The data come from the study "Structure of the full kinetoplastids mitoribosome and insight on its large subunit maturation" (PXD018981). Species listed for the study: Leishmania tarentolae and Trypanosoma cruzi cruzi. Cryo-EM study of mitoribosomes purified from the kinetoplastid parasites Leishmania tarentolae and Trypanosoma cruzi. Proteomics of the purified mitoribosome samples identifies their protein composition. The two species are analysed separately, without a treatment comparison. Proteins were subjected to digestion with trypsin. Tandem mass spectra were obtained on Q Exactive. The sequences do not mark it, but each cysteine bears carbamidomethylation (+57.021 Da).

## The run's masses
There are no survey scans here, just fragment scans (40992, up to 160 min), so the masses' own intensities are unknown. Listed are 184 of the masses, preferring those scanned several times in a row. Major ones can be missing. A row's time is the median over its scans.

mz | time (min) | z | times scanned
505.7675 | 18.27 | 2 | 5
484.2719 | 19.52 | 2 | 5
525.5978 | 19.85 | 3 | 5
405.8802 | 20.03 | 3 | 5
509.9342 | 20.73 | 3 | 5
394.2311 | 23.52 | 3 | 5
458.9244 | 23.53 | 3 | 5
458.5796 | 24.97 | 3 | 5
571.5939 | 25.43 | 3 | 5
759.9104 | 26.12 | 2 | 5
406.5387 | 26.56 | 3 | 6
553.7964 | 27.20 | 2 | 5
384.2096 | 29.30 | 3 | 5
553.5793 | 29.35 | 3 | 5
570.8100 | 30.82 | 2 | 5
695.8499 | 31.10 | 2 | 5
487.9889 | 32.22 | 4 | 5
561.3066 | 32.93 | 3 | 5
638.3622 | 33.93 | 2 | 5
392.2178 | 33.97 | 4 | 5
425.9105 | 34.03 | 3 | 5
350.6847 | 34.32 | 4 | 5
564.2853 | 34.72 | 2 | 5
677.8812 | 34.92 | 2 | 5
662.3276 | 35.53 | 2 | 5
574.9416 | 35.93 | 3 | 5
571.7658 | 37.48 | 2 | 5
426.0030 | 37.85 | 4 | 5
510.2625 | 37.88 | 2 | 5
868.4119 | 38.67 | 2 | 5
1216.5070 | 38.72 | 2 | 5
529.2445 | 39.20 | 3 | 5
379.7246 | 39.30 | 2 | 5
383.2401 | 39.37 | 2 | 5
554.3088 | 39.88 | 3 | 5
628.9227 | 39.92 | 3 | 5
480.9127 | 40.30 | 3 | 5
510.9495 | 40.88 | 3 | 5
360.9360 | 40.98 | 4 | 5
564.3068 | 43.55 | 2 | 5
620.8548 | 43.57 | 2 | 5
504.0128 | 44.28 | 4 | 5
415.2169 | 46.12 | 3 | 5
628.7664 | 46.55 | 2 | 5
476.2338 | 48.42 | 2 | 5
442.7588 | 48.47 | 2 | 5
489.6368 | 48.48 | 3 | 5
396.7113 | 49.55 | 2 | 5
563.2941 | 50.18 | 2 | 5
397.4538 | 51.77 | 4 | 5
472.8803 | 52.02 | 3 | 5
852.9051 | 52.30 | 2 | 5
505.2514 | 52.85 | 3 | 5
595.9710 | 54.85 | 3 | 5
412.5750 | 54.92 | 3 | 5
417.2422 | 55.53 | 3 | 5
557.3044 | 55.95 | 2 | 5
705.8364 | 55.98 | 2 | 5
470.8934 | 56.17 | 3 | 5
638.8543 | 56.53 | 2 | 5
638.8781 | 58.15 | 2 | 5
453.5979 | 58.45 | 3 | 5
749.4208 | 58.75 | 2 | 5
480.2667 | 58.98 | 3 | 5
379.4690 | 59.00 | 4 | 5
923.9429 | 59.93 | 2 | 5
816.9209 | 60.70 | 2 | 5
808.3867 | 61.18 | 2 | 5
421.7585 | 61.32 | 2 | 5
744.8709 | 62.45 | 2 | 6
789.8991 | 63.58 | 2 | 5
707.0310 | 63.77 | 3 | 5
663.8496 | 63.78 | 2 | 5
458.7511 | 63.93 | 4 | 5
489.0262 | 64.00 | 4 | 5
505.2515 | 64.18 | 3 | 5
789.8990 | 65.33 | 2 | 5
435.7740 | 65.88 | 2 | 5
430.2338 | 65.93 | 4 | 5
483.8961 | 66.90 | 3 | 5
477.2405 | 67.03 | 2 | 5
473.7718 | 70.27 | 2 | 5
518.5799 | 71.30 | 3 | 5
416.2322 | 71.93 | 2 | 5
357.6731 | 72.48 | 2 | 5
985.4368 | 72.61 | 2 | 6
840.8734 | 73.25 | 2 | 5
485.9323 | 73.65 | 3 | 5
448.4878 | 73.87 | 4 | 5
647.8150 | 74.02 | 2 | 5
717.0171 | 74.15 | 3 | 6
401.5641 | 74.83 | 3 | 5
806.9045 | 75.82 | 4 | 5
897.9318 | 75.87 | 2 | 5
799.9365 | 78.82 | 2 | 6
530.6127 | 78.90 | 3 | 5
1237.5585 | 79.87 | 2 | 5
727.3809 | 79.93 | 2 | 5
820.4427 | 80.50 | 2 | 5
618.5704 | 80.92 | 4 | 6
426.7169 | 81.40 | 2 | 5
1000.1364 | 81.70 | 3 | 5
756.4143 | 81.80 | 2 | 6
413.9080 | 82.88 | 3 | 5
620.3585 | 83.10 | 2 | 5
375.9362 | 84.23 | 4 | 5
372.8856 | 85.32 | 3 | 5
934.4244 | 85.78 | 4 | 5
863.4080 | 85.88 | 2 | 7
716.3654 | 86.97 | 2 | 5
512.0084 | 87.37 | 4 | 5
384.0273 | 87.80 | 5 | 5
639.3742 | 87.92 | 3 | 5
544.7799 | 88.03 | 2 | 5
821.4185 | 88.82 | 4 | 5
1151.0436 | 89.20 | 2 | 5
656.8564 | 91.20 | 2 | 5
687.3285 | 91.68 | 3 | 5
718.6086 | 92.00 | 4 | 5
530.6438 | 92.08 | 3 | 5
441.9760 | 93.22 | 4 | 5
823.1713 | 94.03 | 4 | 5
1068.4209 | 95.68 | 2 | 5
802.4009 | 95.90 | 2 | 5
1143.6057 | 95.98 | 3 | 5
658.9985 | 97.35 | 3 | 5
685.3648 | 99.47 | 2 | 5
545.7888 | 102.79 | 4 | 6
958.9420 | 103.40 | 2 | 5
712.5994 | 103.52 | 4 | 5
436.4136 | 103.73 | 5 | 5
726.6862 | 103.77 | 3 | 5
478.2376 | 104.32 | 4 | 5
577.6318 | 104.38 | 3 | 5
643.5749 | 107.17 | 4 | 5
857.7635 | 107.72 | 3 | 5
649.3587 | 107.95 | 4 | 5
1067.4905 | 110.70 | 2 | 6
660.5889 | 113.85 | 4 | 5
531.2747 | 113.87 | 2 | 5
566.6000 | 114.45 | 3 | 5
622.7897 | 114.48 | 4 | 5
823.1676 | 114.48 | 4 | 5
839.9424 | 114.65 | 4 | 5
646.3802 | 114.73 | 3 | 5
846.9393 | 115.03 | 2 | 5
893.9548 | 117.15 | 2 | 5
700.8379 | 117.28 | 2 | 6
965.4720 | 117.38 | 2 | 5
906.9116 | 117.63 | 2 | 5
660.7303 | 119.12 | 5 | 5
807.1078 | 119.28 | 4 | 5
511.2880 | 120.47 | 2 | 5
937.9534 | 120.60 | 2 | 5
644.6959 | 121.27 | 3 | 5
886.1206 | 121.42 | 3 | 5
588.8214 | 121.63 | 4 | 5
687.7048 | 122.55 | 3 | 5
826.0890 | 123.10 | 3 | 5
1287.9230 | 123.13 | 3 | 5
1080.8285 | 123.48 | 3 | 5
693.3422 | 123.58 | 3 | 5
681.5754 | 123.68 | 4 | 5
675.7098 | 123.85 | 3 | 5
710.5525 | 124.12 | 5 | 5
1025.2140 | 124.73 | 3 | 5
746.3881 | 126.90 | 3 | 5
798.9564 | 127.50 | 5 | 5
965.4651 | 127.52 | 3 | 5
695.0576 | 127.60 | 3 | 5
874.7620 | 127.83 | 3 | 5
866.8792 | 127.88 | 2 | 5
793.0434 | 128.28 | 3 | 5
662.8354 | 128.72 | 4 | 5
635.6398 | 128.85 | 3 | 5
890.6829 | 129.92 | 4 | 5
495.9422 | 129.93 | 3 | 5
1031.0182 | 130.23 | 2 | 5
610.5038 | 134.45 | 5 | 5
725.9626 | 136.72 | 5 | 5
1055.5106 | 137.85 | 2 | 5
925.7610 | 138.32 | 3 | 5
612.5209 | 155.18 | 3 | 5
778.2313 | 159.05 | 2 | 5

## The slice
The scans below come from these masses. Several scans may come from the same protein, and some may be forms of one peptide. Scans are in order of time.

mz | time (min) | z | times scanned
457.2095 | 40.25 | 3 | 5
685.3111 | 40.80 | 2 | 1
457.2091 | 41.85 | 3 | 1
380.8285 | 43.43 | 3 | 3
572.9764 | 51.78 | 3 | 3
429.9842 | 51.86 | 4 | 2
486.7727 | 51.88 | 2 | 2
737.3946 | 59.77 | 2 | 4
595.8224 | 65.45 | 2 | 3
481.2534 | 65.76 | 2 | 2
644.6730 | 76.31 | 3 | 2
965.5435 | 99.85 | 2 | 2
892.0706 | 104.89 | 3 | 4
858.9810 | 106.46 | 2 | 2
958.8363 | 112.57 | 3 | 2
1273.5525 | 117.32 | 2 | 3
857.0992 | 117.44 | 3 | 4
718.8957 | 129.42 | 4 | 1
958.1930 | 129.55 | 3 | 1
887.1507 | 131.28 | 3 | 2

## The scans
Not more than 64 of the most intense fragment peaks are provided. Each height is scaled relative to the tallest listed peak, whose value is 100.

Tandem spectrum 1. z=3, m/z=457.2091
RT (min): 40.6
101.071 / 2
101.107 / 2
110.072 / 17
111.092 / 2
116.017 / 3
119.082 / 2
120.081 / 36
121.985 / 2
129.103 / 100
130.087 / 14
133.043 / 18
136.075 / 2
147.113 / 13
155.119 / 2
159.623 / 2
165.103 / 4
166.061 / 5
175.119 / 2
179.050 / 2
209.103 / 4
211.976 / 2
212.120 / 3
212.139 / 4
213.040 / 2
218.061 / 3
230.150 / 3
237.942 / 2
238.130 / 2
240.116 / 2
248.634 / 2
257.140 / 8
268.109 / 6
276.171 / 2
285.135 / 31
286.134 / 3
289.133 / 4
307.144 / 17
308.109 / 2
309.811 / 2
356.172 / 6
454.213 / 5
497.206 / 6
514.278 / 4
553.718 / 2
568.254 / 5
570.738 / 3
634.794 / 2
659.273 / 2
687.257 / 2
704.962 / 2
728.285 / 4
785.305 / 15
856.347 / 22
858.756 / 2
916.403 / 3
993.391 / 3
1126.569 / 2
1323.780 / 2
Peptide call: TKFHAGCNFCK - 0.99
Labelled peaks: y1 +K = 147.113, y2 +C = 307.144, y3 +F = 454.213, y4 +N = 568.254, y5 +C = 728.285, y6 +G = 785.305, y7 +A = 856.347, y8 +H = 993.391, y8^2 = 497.206, y9^2 +F = 570.738, y10^2 +K = 634.794, b2 +TK = 230.150, b4 +FH = 514.278, b8 = 916.403, y1-H2O = 129.103, y1-NH3 = 130.087, y2-H2O = 289.133, b2-H2O = 212.139, b4-H2O^2 = 248.634, int(HA) = 209.103, int(GC) = 218.061, int(FH-CO) = 257.140, int(KF) = 276.171, int(FH) = 285.135, int(FC) = 308.109, int(FHA) = 356.172, immonium K = 101.107, immonium H = 110.072, immonium F = 120.081, immonium C(cam) = 133.043

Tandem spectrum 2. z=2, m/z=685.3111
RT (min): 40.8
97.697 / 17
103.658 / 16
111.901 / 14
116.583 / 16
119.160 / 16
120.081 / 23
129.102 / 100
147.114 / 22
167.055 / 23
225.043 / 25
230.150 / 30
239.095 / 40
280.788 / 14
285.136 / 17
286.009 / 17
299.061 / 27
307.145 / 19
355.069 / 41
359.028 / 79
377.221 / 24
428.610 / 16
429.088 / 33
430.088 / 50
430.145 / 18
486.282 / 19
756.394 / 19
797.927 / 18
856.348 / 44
The same neutral mass as scan 1, in a different charge state and at about the same time. Shared peaks include that scan's b2, y1, y2 and y7.
Peptide call: TKFHAGCNFCK - 0.99
Labelled peaks: y1 +K = 147.114, y2 +C = 307.145, y7 = 856.348, b2 +TK = 230.150, b3 +F = 377.221, y1-H2O = 129.102, immonium F = 120.081

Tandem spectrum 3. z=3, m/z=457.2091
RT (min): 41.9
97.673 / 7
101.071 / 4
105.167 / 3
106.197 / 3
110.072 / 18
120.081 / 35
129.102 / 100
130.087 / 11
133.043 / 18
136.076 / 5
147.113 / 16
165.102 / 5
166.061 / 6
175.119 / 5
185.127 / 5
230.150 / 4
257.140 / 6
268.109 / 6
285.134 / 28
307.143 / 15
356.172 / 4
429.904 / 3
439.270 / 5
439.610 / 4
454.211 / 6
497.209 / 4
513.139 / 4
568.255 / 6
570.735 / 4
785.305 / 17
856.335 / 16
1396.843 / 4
Same precursor as scan 1. Shared peaks include that scan's y1, y2, y3, y4, y6, y7, y8^2 and y9^2.
Peptide call: TKFHAGCNFCK - 0.99
Labelled peaks: y1 +K = 147.113, y2 +C = 307.143, y3 +F = 454.211, y4 +N = 568.255, y6 +GC = 785.305, y7 +A = 856.335, y8^2 +H = 497.209, y9^2 +F = 570.735, b2 +TK = 230.150, y1-H2O = 129.102, y1-NH3 = 130.087, int(FH-CO) = 257.140, int(FH) = 285.134, int(FHA) = 356.172, immonium H = 110.072, immonium F = 120.081, immonium C(cam) = 133.043

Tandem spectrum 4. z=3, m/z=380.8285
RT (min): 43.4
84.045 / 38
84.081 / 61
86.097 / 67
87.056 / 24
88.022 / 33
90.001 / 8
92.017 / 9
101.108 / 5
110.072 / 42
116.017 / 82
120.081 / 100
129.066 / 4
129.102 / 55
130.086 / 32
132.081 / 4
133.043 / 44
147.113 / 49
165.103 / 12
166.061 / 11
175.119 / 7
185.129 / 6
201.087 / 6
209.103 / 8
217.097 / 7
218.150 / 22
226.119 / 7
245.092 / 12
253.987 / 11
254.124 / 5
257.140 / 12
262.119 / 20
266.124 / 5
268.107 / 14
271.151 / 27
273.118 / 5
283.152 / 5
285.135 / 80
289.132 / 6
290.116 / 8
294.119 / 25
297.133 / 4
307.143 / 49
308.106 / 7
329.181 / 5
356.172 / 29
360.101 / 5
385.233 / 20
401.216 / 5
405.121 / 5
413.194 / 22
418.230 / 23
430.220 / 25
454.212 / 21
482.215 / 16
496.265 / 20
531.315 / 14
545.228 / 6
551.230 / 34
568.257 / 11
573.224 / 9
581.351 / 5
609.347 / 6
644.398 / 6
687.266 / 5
Relative to scan 1, the neutral mass is about 229.14 Da lighter. Shared peaks include that scan's y1, y2, y3 and y4. Shifted by that mass: that scan's b4 to 285.135 (b2 here), b8 to 687.266 (b6 here).
Peptide call: FHAGCNFCK - 0.99
Labelled peaks: y1 +K = 147.113, y2 +C = 307.143, y3 +F = 454.212, y4 +N = 568.257, b2 +FH = 285.135, b3 +A = 356.172, b4 +G = 413.194, b5 +C = 573.224, b6 +N = 687.266, y1-H2O = 129.102, y1-NH3 = 130.086, y2-H2O = 289.132, y2-NH3 = 290.116, y4-NH3 = 551.230, a2 = 257.140, a5 = 545.228, int(HAG) = 266.124, immonium K-NH3 = 84.081, immonium N = 87.056, immonium K = 101.108, immonium H = 110.072, immonium F = 120.081, immonium C(cam) = 133.043
Likely also present: RNPQLLAEAK [z=3] - y2 = 218.150, b2 = 271.151, y4 = 418.230, b4 = 496.265, y5 = 531.315, b5 = 609.347, y6 = 644.398

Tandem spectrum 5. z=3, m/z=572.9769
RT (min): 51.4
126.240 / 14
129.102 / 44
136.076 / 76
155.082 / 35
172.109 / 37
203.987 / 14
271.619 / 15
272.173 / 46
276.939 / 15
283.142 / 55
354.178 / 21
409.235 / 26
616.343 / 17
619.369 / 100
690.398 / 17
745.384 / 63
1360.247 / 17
Peptide call: SRTGLTEPGQAPLHPR - 0.90
Labelled peaks: y2 +PR = 272.173, y3 +H = 409.235, y5 +PL = 619.369, b6 = 616.343, b7 +E = 745.384, int(PG) = 155.082, int(PGQ) = 283.142, int(PGQA) = 354.178

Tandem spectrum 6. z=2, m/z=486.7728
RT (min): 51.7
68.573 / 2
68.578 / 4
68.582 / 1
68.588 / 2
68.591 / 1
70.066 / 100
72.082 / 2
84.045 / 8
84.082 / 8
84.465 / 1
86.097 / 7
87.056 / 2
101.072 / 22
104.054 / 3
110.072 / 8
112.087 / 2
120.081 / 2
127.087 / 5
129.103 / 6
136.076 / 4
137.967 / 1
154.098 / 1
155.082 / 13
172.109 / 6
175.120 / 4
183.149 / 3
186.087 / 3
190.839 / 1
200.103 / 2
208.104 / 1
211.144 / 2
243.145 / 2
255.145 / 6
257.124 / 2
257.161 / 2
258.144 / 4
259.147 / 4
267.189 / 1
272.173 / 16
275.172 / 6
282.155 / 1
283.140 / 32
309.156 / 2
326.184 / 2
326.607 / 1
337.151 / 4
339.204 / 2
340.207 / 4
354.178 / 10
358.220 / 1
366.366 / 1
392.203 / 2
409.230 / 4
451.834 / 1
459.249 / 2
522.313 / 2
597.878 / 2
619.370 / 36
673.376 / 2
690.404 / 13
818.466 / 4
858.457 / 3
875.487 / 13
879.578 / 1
Relative to scan 5, the neutral mass is about 744.38 Da lighter. The peaks in common include that scan's y2, y3 and y5.
Peptide call: PGQAPLHPR - 0.99
Labelled peaks: y1 +R = 175.120, y2 +P = 272.173, y3 +H = 409.230, y4 +L = 522.313, y5 +P = 619.370, y6 +A = 690.404, y7 +Q = 818.466, y8 +G = 875.487, b2 +PG = 155.082, b3 +Q = 283.140, b4 +A = 354.178, y3-NH3 = 392.203, y6-NH3 = 673.376, y8-NH3 = 858.457, b4-NH3 = 337.151, a2 = 127.087, a3 = 255.145, a4 = 326.184, int(QA-CO) = 172.109, int(PL-CO) = 183.149, int(GQ) = 186.087, int(QA) = 200.103, int(PL) = 211.144, int(GQA) = 257.124, immonium P = 70.066, immonium Q-NH3 = 84.045, immonium L/I = 86.097, immonium Q = 101.072, immonium H = 110.072, immonium R-NH3 = 112.087

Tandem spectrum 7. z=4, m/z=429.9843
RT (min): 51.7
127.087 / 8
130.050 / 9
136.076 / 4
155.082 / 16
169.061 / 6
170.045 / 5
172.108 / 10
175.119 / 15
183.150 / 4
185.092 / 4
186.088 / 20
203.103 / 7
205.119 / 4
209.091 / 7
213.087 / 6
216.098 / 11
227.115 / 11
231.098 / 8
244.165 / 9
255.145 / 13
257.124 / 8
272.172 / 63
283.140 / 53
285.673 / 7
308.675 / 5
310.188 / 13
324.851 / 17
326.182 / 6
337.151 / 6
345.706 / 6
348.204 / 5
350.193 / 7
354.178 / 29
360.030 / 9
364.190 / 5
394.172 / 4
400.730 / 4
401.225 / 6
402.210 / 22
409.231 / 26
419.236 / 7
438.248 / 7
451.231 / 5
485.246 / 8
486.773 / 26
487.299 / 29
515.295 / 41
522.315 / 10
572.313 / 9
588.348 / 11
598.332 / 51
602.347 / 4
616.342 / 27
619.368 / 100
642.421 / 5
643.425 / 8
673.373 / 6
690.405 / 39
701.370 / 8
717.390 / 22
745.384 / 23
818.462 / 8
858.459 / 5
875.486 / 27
Same neutral mass as scan 5, at another charge and at about the same time. Recurring here: scan 5's b6, b7, y2, y3 and y5.
Peptide call: SRTGLTEPGQAPLHPR - 0.99
Labelled peaks: y1 +R = 175.119, y2 +P = 272.172, y3 +H = 409.231, y3^2 = 205.119, y4 +L = 522.315, y5 +P = 619.368, y5^2 = 310.188, y6 +A = 690.405, y6^2 = 345.706, y7 +Q = 818.462, y8 +G = 875.486, y8^2 = 438.248, y9^2 +P = 486.773, y9^3 = 324.851, b4 = 402.210, b5 +L = 515.295, b6 +T = 616.342, b6^2 = 308.675, b7 +E = 745.384, y2-NH3 = 255.145, y5-NH3 = 602.347, y6-NH3 = 673.373, y7-NH3^2 = 401.225, y8-NH3 = 858.459, b2-NH3 = 227.115, b6-H2O = 598.332, b7-H2O^2 = 364.190, a5 = 487.299, a6 = 588.348, a7 = 717.390, int(PG-CO) = 127.087, int(PG) = 155.082, int(GQ) = 186.088, int(TE-CO) = 203.103, int(TE-H2O) = 213.087, int(TE) = 231.098, int(GQA) = 257.124, int(PGQ) = 283.140, int(PLH) = 348.204, int(PGQA) = 354.178, int(PGQAP) = 451.231

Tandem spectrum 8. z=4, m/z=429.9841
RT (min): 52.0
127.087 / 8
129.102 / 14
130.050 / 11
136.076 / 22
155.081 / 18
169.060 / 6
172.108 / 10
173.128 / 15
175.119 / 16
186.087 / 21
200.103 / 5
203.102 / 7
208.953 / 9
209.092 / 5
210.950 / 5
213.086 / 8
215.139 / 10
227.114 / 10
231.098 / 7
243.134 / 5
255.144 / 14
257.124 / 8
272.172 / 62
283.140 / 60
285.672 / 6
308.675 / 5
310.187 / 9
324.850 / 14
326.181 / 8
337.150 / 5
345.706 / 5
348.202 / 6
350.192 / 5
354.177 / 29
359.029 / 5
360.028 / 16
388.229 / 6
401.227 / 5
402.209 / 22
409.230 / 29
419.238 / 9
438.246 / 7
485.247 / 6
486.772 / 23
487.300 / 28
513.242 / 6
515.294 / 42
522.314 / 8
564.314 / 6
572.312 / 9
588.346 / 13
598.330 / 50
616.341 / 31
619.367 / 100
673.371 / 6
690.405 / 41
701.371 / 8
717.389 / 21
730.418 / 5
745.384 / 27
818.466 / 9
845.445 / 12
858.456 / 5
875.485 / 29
The same precursor as scan 7 and at about the same time. The peaks in common include scan 7's y5^2, y6, y6^2, y7, y8, y8^2, y9^2 and y9^3.
Peptide call: SRTGLTEPGQAPLHPR - 0.99
Labelled peaks: y1 +R = 175.119, y2 +P = 272.172, y3 +H = 409.230, y4 +L = 522.314, y5 +P = 619.367, y5^2 = 310.187, y6 +A = 690.405, y6^2 = 345.706, y7 +Q = 818.466, y8 +G = 875.485, y8^2 = 438.246, y9^2 +P = 486.772, y9^3 = 324.850, b4 = 402.209, b5 +L = 515.294, b6 +T = 616.341, b6^2 = 308.675, b7 +E = 745.384, y2-NH3 = 255.144, y6-NH3 = 673.371, y8-NH3 = 858.456, b2-NH3 = 227.114, b6-H2O = 598.330, a5 = 487.300, a6 = 588.346, a7 = 717.389, int(PG-CO) = 127.087, int(PG) = 155.081, int(QA-CO) = 172.108, int(GQ) = 186.087, int(QA) = 200.103, int(TE-CO) = 203.102, int(TE-H2O) = 213.086, int(LT) = 215.139, int(TE) = 231.098, int(GQA) = 257.124, int(PGQ) = 283.140, int(PLH) = 348.202, int(PGQA) = 354.177, int(APLH) = 419.238, int(PGQAPL) = 564.314

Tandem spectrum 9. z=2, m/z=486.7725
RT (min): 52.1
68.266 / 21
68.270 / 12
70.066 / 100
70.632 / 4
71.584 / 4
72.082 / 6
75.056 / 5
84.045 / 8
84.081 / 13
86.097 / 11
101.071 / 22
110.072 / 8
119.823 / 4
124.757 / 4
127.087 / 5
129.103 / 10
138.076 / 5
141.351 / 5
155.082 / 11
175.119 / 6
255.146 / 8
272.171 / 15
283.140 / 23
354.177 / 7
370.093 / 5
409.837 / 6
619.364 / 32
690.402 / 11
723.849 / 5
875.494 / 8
The same precursor as scan 6 and at about the same time. Shared peaks include that scan's b2, b3, b4, y1, y2, y5 and y6.
Peptide call: PGQAPLHPR - 0.99
Labelled peaks: y1 +R = 175.119, y2 +P = 272.171, y5 +PLH = 619.364, y6 +A = 690.402, b2 +PG = 155.082, b3 +Q = 283.140, b4 +A = 354.177, a2 = 127.087, a3 = 255.146, immonium P = 70.066, immonium Q-NH3 = 84.045, immonium L/I = 86.097, immonium Q = 101.071, immonium H = 110.072

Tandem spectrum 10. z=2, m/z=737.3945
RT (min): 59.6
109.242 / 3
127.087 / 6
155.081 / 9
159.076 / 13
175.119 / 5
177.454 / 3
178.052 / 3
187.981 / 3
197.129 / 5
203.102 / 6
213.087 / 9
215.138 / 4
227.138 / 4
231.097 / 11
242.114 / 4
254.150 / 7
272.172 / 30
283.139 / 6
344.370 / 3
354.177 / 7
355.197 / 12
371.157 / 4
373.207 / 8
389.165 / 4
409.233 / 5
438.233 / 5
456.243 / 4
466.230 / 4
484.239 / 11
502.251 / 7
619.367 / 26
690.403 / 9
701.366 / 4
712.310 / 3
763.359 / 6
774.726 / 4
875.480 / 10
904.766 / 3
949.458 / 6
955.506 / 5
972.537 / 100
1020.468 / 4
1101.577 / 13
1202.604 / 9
Compared with scan 8, this peptide measures about 243.13 Da lighter. Shared peaks include scan 8's y1, y2, y3, y5, y6 and y8. Shifted by that mass: that scan's b4 to 159.076 (b2 here), b6 to 373.207 (b4 here), b7 to 502.251 (b5 here).
Peptide call: TGLTEPGQAPLHPR - 0.99
Labelled peaks: y1 +R = 175.119, y2 +P = 272.172, y3 +H = 409.233, y5 +PL = 619.367, y6 +A = 690.403, y8 +GQ = 875.480, y9 +P = 972.537, y10 +E = 1101.577, b2 +TG = 159.076, b4 +LT = 373.207, b5 +E = 502.251, b12 = 1202.604, y9-NH3 = 955.506, b3-H2O = 254.150, b4-H2O = 355.197, b5-H2O = 484.239, int(PG-CO) = 127.087, int(PG) = 155.081, int(LT-H2O) = 197.129, int(TE-CO) = 203.102, int(TE-H2O) = 213.087, int(LT) = 215.138, int(TE) = 231.097, int(PGQ) = 283.139, int(PGQA) = 354.177

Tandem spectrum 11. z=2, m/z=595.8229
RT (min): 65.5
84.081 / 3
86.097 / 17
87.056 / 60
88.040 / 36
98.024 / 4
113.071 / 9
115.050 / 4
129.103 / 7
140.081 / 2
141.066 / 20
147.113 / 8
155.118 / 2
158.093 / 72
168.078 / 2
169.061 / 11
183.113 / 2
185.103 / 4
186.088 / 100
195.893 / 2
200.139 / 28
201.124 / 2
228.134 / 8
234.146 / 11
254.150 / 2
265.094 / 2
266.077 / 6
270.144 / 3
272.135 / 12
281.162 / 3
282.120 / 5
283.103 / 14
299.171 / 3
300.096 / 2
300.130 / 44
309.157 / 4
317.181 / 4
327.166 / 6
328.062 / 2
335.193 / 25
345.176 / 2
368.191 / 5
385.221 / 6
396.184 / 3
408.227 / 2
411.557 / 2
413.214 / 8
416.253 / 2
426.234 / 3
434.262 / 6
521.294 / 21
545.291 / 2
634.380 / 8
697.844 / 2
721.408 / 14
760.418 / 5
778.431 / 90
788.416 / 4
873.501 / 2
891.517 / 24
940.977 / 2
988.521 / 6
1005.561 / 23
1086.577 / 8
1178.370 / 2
Peptide call: NANIGSLSVTSK - 0.99
Labelled peaks: y1 +K = 147.113, y2 +S = 234.146, y3 +T = 335.193, y4 +V = 434.262, y5 +S = 521.294, y6 +L = 634.380, y7 +S = 721.408, y8 +G = 778.431, y9 +I = 891.517, y10 +N = 1005.561, b2 +NA = 186.088, b3 +N = 300.130, b4 +I = 413.214, y1-H2O = 129.103, y3-H2O = 317.181, y4-H2O = 416.253, y8-H2O = 760.418, y9-H2O = 873.501, b2-H2O = 168.078, b2-NH3 = 169.061, b3-H2O = 282.120, b3-NH3 = 283.103, b4-NH3 = 396.184, a1 = 87.056, a2 = 158.093, a3 = 272.135, a4 = 385.221, int(SL-H2O) = 183.113, int(NI-CO) = 200.139, int(SL) = 201.124, int(NI) = 228.134, int(ANI) = 299.171, int(GSLS) = 345.176, immonium K-NH3 = 84.081, immonium L/I = 86.097

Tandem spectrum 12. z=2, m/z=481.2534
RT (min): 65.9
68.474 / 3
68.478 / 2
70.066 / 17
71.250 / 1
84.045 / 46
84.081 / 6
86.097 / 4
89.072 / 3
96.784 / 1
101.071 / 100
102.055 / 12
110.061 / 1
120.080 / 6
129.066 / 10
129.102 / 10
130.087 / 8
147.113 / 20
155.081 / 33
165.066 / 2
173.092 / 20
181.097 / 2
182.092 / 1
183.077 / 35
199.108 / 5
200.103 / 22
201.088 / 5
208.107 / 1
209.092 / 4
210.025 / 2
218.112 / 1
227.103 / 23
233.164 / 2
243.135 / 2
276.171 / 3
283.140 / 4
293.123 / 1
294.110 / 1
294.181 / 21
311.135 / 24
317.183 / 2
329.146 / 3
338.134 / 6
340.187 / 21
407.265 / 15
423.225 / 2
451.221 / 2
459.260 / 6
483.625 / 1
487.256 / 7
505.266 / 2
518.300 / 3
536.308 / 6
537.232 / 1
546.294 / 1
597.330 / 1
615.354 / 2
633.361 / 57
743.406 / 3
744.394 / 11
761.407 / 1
Peptide call: EAQPELFK - 0.99
Labelled peaks: y1 +K = 147.113, y2 +F = 294.181, y3 +L = 407.265, y4 +E = 536.308, y5 +P = 633.361, y5^2 = 317.183, b2 +EA = 201.088, b3 +Q = 329.146, y1-H2O = 129.102, y1-NH3 = 130.087, y2-H2O = 276.171, y4-H2O = 518.300, y5-H2O = 615.354, y6-H2O = 743.406, y6-NH3 = 744.394, b2-H2O = 183.077, b3-H2O = 311.135, b5-H2O = 537.232, a1 = 102.055, a2 = 173.092, int(PE-CO) = 199.108, int(AQ) = 200.103, int(PE-H2O) = 209.092, int(PE) = 227.103, int(EL) = 243.135, int(PEL) = 340.187, int(PELF) = 487.256, immonium P = 70.066, immonium E-H2O = 84.045, immonium K-NH3 = 84.081, immonium L/I = 86.097, immonium Q = 101.071, immonium F = 120.080

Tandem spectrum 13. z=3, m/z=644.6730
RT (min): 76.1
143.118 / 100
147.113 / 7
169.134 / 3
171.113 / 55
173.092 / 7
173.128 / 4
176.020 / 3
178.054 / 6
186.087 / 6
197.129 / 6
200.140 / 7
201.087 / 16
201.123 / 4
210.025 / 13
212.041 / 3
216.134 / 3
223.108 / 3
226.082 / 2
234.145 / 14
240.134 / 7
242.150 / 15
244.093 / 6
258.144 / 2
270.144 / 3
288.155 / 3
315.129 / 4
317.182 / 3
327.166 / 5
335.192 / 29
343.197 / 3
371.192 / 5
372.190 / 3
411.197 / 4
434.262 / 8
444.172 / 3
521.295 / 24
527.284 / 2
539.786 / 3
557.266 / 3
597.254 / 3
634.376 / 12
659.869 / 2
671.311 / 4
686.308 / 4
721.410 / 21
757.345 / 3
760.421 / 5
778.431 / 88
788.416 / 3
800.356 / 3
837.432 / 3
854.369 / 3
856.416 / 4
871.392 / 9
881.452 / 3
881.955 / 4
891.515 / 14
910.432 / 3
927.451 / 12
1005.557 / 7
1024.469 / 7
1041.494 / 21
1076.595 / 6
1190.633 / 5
Compared with scan 11, the neutral mass is about 741.37 Da heavier. Shared peaks include that scan's y3, y4, y5, y6, y7, y8, y9 and y10. Moved by the same mass: scan 11's b2 to 927.451 (b9 here), b3 to 1041.494 (b10 here).
Peptide call: GLAENEKNANIGSLSVTSK - 0.99
Labelled peaks: y1 +K = 147.113, y2 +S = 234.145, y3 +T = 335.192, y4 +V = 434.262, y5 +S = 521.295, y6 +L = 634.376, y7 +S = 721.410, y8 +G = 778.431, y9 +I = 891.515, y10 +N = 1005.557, y11 +A = 1076.595, y12 +N = 1190.633, y13^2 +K = 659.869, y17^2 = 881.452, b2 +GL = 171.113, b3 +A = 242.150, b4 +E = 371.192, b8 = 856.416, b9 +A = 927.451, b10 +N = 1041.494, y2-H2O = 216.134, y3-H2O = 317.182, y8-H2O = 760.421, b6-NH3 = 597.254, b9-NH3 = 910.432, b10-NH3 = 1024.469, a2 = 143.118, a4 = 343.197, int(AE-CO) = 173.092, int(SL-CO) = 173.128, int(NA) = 186.087, int(AE) = 201.087, int(SL) = 201.123, int(EN-H2O) = 226.082, int(EK-H2O) = 240.134, int(EN) = 244.093, int(EK) = 258.144, int(SLS-H2O) = 270.144, int(SLS) = 288.155, int(AEN) = 315.129, int(NEK) = 372.190, int(AENE) = 444.172, y17^2 M+1 = 881.955

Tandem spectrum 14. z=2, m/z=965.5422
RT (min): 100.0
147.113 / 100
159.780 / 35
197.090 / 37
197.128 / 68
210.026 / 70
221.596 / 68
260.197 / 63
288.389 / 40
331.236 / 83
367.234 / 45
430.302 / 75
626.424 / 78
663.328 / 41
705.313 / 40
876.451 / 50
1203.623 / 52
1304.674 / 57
Peptide call: GRYASEVLQAQTPVVALK - 0.90
Labelled peaks: y1 +K = 147.113, y2 +L = 260.197, y3 +A = 331.236, y4 +V = 430.302, y6 +PV = 626.424, b8 = 876.451, b11 +QAQ = 1203.623, b12 +T = 1304.674, int(PV) = 197.128, int(PVVA) = 367.234

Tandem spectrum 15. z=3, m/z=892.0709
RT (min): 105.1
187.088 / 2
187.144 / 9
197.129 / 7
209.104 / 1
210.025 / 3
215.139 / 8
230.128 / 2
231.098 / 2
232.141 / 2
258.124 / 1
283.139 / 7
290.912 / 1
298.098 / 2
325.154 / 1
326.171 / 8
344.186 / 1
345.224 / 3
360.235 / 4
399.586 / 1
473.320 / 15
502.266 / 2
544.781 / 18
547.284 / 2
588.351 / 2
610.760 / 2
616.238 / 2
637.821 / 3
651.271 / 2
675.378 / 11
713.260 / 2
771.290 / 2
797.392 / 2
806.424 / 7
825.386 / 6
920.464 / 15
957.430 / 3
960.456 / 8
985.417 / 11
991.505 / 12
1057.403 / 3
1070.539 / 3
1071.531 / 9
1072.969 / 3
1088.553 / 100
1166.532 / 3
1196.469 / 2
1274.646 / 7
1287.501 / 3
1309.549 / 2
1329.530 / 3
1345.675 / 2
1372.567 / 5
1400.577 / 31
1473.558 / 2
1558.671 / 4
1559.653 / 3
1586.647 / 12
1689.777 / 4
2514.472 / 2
Peptide call: ITEWSAHCPSCAWPANMSDIGRK - 0.99
Labelled peaks: y3 +GRK = 360.235, y4 +I = 473.320, y5 +D = 588.351, y6 +S = 675.378, y7 +M = 806.424, y8 +N = 920.464, y9 +A = 991.505, y10 +P = 1088.553, y10^2 = 544.781, y11 +W = 1274.646, y11^2 = 637.821, y12 +A = 1345.675, y15 +PSC = 1689.777, y19^2 = 1072.969, b2 +IT = 215.139, b3 +E = 344.186, b7 = 825.386, b8 +C = 985.417, b11 +PSC = 1329.530, b12 +A = 1400.577, b13 +W = 1586.647, y10-H2O = 1070.539, y10-NH3 = 1071.531, b2-H2O = 197.129, b3-H2O = 326.171, a2 = 187.144, a7 = 797.392, a8 = 957.430, int(AH) = 209.104, int(AW-CO) = 230.128, int(TE) = 231.098, int(AW) = 258.124, int(PAN) = 283.139, int(HC) = 298.098, int(PANMSD) = 616.238

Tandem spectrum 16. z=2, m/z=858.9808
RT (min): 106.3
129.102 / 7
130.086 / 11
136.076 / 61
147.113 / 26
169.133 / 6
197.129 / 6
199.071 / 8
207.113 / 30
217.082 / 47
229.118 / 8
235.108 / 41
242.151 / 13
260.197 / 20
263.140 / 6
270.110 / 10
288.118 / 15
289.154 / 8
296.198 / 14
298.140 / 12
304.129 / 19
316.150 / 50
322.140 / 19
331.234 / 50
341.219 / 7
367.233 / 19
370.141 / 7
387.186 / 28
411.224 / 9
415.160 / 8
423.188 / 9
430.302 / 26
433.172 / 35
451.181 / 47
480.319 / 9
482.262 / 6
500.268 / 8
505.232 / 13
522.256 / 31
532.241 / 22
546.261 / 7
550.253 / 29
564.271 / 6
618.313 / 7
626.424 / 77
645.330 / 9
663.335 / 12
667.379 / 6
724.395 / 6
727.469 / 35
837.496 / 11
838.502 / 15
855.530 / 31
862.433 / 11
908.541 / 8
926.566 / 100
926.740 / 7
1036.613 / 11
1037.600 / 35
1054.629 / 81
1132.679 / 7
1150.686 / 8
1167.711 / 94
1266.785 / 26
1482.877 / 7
Relative to scan 14, this peptide measures about 213.12 Da lighter. Recurring here: scan 14's y1, y2, y3, y4 and y6. Shifted by that mass: scan 14's b8 to 663.335 (b6 here).
Peptide call: YASEVLQAQTPVVALK - 0.99
Labelled peaks: y1 +K = 147.113, y2 +L = 260.197, y3 +A = 331.234, y4 +V = 430.302, y6 +PV = 626.424, y7 +T = 727.469, y8 +Q = 855.530, y9 +A = 926.566, y10 +Q = 1054.629, y11 +L = 1167.711, y12 +V = 1266.785, b2 +YA = 235.108, b3 +S = 322.140, b4 +E = 451.181, b5 +V = 550.253, b6 +L = 663.335, b8 +QA = 862.433, y1-H2O = 129.102, y1-NH3 = 130.086, y8-NH3 = 838.502, y10-H2O = 1036.613, y10-NH3 = 1037.600, y11-NH3 = 1150.686, b3-H2O = 304.129, b4-H2O = 433.172, b5-H2O = 532.241, b6-H2O = 645.330, a2 = 207.113, a4 = 423.188, a5 = 522.256, int(PV-CO) = 169.133, int(PV) = 197.129, int(SE-H2O) = 199.071, int(SE) = 217.082, int(EV) = 229.118, int(LQ) = 242.151, int(ASE-H2O) = 270.110, int(ASE) = 288.118, int(PVV) = 296.198, int(SEV-H2O) = 298.140, int(SEV) = 316.150, int(VLQ) = 341.219, int(PVVA) = 367.233, int(ASEV) = 387.186, int(PVVAL) = 480.319, immonium Y = 136.076

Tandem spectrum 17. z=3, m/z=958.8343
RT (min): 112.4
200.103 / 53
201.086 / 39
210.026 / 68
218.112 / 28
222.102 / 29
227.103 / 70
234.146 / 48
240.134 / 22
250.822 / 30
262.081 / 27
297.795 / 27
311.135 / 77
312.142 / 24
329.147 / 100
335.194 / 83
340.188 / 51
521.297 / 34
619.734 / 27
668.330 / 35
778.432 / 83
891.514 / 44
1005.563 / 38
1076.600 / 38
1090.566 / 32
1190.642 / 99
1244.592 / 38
Against scan 13, this peptide measures about 942.48 Da heavier. The peaks in common include that scan's y2, y3, y5, y8, y9, y10, y11 and y12.
Peptide call: EAQPELFKGLAENEKNANIGSLSVTSK - 0.90
Labelled peaks: y2 +SK = 234.146, y3 +T = 335.194, y5 +SV = 521.297, y8 +GSL = 778.432, y9 +I = 891.514, y10 +N = 1005.563, y11 +A = 1076.600, y12 +N = 1190.642, b2 +EA = 201.086, b3 +Q = 329.147, b6 +PEL = 668.330, b3-H2O = 311.135, int(AQ) = 200.103, int(PE) = 227.103, int(PEL) = 340.188

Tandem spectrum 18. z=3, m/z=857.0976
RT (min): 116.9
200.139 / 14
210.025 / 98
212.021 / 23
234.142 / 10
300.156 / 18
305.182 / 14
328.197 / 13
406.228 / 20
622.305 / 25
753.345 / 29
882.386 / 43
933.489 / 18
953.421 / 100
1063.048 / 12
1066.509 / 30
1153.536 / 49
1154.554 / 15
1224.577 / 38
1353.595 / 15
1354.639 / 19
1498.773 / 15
Peptide call: KAQKEGQYLGLEASLAEMSETASK - 0.99
Labelled peaks: y2 +SK = 234.142, y3 +A = 305.182, y4 +T = 406.228, y6 +SE = 622.305, y7 +M = 753.345, y8 +E = 882.386, y9 +A = 953.421, y10 +L = 1066.509, y11 +S = 1153.536, y12 +A = 1224.577, b2 +KA = 200.139, b3 +Q = 328.197, b8 = 933.489, int(GLE) = 300.156

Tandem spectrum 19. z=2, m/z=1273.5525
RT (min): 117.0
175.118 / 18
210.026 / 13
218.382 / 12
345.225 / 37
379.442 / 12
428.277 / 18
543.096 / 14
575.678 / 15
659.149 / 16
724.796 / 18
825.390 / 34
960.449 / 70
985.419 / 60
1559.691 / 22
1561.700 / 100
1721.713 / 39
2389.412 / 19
Compared with scan 15, this peptide measures about 128.10 Da lighter. Shared peaks include that scan's b7 and b8. Shifted by that mass: scan 15's y4 to 345.225 (y3 here), y10 to 960.449 (y9 here), y15 to 1561.700 (y14 here).
Peptide call: ITEWSAHCPSCAWPANMSDIGR - 0.60; or anything else - 0.40
Labelled peaks: y1 +R = 175.118, y3 +IG = 345.225, y9 = 960.449, y14 = 1561.700, y15 +C = 1721.713, b7 = 825.390, b8 +C = 985.419

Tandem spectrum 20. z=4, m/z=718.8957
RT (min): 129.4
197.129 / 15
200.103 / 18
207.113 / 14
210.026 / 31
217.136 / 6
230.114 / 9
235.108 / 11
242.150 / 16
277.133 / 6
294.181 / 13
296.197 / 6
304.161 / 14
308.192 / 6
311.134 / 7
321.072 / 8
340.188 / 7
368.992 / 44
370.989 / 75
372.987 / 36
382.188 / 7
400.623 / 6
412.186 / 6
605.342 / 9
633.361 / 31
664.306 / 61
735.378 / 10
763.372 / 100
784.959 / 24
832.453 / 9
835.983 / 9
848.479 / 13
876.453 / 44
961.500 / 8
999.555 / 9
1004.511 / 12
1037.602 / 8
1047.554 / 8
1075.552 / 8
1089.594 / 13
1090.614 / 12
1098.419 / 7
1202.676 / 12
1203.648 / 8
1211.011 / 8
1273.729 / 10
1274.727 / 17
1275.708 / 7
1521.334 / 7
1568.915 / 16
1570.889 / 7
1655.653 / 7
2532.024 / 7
Compared with scan 14, the neutral mass is about 942.48 Da heavier. Recurring here: scan 14's b8. Shifted by that mass: that scan's y1 to 1089.594 (y9 here), y2 to 1202.676 (y10 here), y3 to 1273.729 (y11 here), y6 to 1568.915 (y14 here).
Peptide call: GRYASEVLQAQTPVVALKEAQPELFK - 0.99
Labelled peaks: y2 +FK = 294.181, y5 +PEL = 633.361, y7 +AQ = 832.453, y8 +E = 961.500, y9 +K = 1089.594, y10 +L = 1202.676, y11 +A = 1273.729, y14 +PVV = 1568.915, y14^2 = 784.959, b6 = 664.306, b7 +V = 763.372, b7^2 = 382.188, b8 +L = 876.453, b9 +Q = 1004.511, b10 +A = 1075.552, b20-H2O^2 = 1047.554, a7 = 735.378, int(PV) = 197.129, int(QA) = 200.103, int(YA-CO) = 207.113, int(QT) = 230.114, int(YA) = 235.108, int(LQ) = 242.150, int(PVV) = 296.197, int(PEL) = 340.188

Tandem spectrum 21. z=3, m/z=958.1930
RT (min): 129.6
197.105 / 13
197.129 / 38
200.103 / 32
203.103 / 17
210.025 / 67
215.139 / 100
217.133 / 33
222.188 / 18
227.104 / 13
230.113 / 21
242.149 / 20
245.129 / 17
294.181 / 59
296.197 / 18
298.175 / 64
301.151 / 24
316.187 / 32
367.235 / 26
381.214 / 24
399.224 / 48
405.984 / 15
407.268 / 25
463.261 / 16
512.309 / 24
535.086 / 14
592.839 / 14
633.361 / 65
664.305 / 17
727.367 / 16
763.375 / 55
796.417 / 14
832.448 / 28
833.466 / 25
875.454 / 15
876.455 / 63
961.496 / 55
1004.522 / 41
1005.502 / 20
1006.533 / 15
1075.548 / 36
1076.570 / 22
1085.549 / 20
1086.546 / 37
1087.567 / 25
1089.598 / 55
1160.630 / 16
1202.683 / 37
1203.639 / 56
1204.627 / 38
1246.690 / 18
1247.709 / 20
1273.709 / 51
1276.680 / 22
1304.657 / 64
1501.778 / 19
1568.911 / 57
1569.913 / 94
Same neutral mass as scan 20, at another charge and at about the same time. Shared peaks include that scan's y2, y5, y7, y8, y9, y10, y11 and y14.
Peptide call: GRYASEVLQAQTPVVALKEAQPELFK - 0.99
Labelled peaks: y2 +FK = 294.181, y3 +L = 407.268, y5 +PE = 633.361, y6^2 +Q = 381.214, y7 +A = 832.448, y8 +E = 961.496, y9 +K = 1089.598, y10 +L = 1202.683, y11 +A = 1273.709, y14 +PVV = 1568.911, b6 = 664.305, b7 +V = 763.375, b8 +L = 876.455, b9 +Q = 1004.522, b10 +A = 1075.548, b12 +QT = 1304.657, y10-H2O^2 = 592.839, b2-NH3 = 197.105, b22-NH3^2 = 1160.630, int(PV) = 197.129, int(QA) = 200.103, int(PE) = 227.104, int(QT) = 230.113, int(LQ) = 242.149, int(PVV) = 296.197, int(TPV) = 298.175, int(AQT) = 301.151, int(PVVA) = 367.235, y14 M+1 = 1569.913

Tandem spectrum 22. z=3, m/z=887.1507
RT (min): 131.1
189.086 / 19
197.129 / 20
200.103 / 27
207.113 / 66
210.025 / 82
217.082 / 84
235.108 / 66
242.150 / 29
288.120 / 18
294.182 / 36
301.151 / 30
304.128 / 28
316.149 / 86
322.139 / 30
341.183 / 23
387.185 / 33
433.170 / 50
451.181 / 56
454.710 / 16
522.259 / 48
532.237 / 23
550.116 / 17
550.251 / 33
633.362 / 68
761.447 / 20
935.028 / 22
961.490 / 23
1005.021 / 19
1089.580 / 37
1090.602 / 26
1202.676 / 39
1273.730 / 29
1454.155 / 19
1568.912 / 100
Relative to scan 20, the neutral mass is about 213.12 Da lighter. Shared peaks include scan 20's y2, y5, y8, y9, y10, y11 and y14. Moved by the same mass: that scan's b6 to 451.181 (b4 here), b7 to 550.251 (b5 here).
Peptide call: YASEVLQAQTPVVALKEAQPELFK - 0.99
Labelled peaks: y2 +FK = 294.182, y5 +PEL = 633.362, y8 +EAQ = 961.490, y9 +K = 1089.580, y10 +L = 1202.676, y11 +A = 1273.730, y14 +PVV = 1568.912, y17^2 +AQT = 935.028, b2 +YA = 235.108, b3 +S = 322.139, b4 +E = 451.181, b5 +V = 550.251, b3-H2O = 304.128, b4-H2O = 433.170, b5-H2O = 532.237, a2 = 207.113, a5 = 522.259, int(SE-CO) = 189.086, int(PV) = 197.129, int(QA) = 200.103, int(SE) = 217.082, int(LQ) = 242.150, int(ASE) = 288.120, int(AQT) = 301.151, int(SEV) = 316.149, int(ASEV) = 387.185

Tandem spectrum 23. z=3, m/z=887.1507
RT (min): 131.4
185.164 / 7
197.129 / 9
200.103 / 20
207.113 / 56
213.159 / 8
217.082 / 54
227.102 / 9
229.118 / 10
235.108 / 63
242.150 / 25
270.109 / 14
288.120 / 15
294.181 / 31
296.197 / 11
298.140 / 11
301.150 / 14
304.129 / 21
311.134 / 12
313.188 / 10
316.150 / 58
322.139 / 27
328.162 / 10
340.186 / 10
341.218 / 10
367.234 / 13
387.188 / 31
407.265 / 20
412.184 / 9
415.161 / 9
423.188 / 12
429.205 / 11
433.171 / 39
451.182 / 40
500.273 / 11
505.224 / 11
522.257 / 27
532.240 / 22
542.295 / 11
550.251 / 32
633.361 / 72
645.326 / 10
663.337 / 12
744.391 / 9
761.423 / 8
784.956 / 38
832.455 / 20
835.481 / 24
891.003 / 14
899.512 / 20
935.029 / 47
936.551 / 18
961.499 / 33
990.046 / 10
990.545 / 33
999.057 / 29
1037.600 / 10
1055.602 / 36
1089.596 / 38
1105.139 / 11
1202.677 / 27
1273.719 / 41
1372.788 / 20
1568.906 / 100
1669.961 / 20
Same precursor as scan 22 and at about the same time. The peaks in common include scan 22's y2, y5, y8, y9, y10, y11, y14 and y17^2.
Peptide call: YASEVLQAQTPVVALKEAQPELFK - 0.99
Labelled peaks: y2 +FK = 294.181, y3 +L = 407.265, y5 +PE = 633.361, y6 +Q = 761.423, y7 +A = 832.455, y8 +E = 961.499, y9 +K = 1089.596, y10 +L = 1202.677, y11 +A = 1273.719, y12 +V = 1372.788, y14 +PV = 1568.906, y14^2 = 784.956, y15 +T = 1669.961, y15^2 = 835.481, y16^2 +Q = 899.512, y17^2 +A = 935.029, y18^2 +Q = 999.057, y19^2 +L = 1055.602, y20^2 +V = 1105.139, b2 +YA = 235.108, b3 +S = 322.139, b4 +E = 451.182, b5 +V = 550.251, b6 +L = 663.337, y6-NH3 = 744.391, y16-NH3^2 = 891.003, y18-H2O^2 = 990.046, y18-NH3^2 = 990.545, b3-H2O = 304.129, b4-H2O = 433.171, b5-H2O = 532.240, b6-H2O = 645.326, a2 = 207.113, a4 = 423.188, a5 = 522.257, int(VL-CO) = 185.164, int(PV) = 197.129, int(QA) = 200.103, int(VL) = 213.159, int(SE) = 217.082, int(PE) = 227.102, int(EV) = 229.118, int(LQ) = 242.150, int(ASE-H2O) = 270.109, int(ASE) = 288.120, int(PVV) = 296.197, int(SEV-H2O) = 298.140, int(AQT) = 301.150, int(LQA) = 313.188, int(SEV) = 316.150, int(QAQ) = 328.162, int(PEL) = 340.186, int(VLQ) = 341.218, int(PVVA) = 367.234, int(ASEV) = 387.188

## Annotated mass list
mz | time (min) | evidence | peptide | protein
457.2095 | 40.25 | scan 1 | TKFHAGCNFCK | Treble clef zinc finger domain-containing protein (A0A640KEX0)
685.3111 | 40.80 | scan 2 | TKFHAGCNFCK | Treble clef zinc finger domain-containing protein (A0A640KEX0)
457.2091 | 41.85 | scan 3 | TKFHAGCNFCK | Treble clef zinc finger domain-containing protein (A0A640KEX0)
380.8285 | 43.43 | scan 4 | FHAGCNFCK | Treble clef zinc finger domain-containing protein (A0A640KEX0)
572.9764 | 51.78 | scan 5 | SRTGLTEPGQAPLHPR | Treble clef zinc finger domain-containing protein (A0A640KEX0)
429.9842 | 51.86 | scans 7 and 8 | SRTGLTEPGQAPLHPR | Treble clef zinc finger domain-containing protein (A0A640KEX0)
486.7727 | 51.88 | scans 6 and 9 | PGQAPLHPR | Treble clef zinc finger domain-containing protein (A0A640KEX0)
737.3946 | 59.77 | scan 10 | TGLTEPGQAPLHPR | Treble clef zinc finger domain-containing protein (A0A640KEX0)
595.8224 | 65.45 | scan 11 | NANIGSLSVTSK | Treble clef zinc finger domain-containing protein (A0A640KEX0)
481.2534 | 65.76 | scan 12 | EAQPELFK | Treble clef zinc finger domain-containing protein (A0A640KEX0)
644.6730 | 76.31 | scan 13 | GLAENEKNANIGSLSVTSK | Treble clef zinc finger domain-containing protein (A0A640KEX0)
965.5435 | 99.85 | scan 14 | GRYASEVLQAQTPVVALK | Treble clef zinc finger domain-containing protein (A0A640KEX0)
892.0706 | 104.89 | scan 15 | ITEWSAHCPSCAWPANMSDIGRK | Treble clef zinc finger domain-containing protein (A0A640KEX0)
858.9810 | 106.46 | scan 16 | YASEVLQAQTPVVALK | Treble clef zinc finger domain-containing protein (A0A640KEX0)
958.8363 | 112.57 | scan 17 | EAQPELFKGLAENEKNANIGSLSVTSK | Treble clef zinc finger domain-containing protein (A0A640KEX0)
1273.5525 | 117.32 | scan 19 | ITEWSAHCPSCAWPANMSDIGR (uncertain) | Treble clef zinc finger domain-containing protein (A0A640KEX0), if the peptide is right
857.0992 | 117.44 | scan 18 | KAQKEGQYLGLEASLAEMSETASK | Treble clef zinc finger domain-containing protein (A0A640KEX0)
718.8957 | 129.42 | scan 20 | GRYASEVLQAQTPVVALKEAQPELFK | Treble clef zinc finger domain-containing protein (A0A640KEX0)
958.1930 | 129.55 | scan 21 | GRYASEVLQAQTPVVALKEAQPELFK | Treble clef zinc finger domain-containing protein (A0A640KEX0)
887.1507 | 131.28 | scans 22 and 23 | YASEVLQAQTPVVALKEAQPELFK | Treble clef zinc finger domain-containing protein (A0A640KEX0)

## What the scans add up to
- Scans 1, 2, 3, 4, 5, 6, 7, 8, 9, 10, 11, 12, 13, 14, 15, 16, 17, 18, 20, 21, 22 and 23: 15 peptides of Treble clef zinc finger domain-containing protein (LtaPh_1803400, A0A640KEX0). These scans cover residues 113-168 and 188-249 of its 259 residues. Scan 19 may belong here too.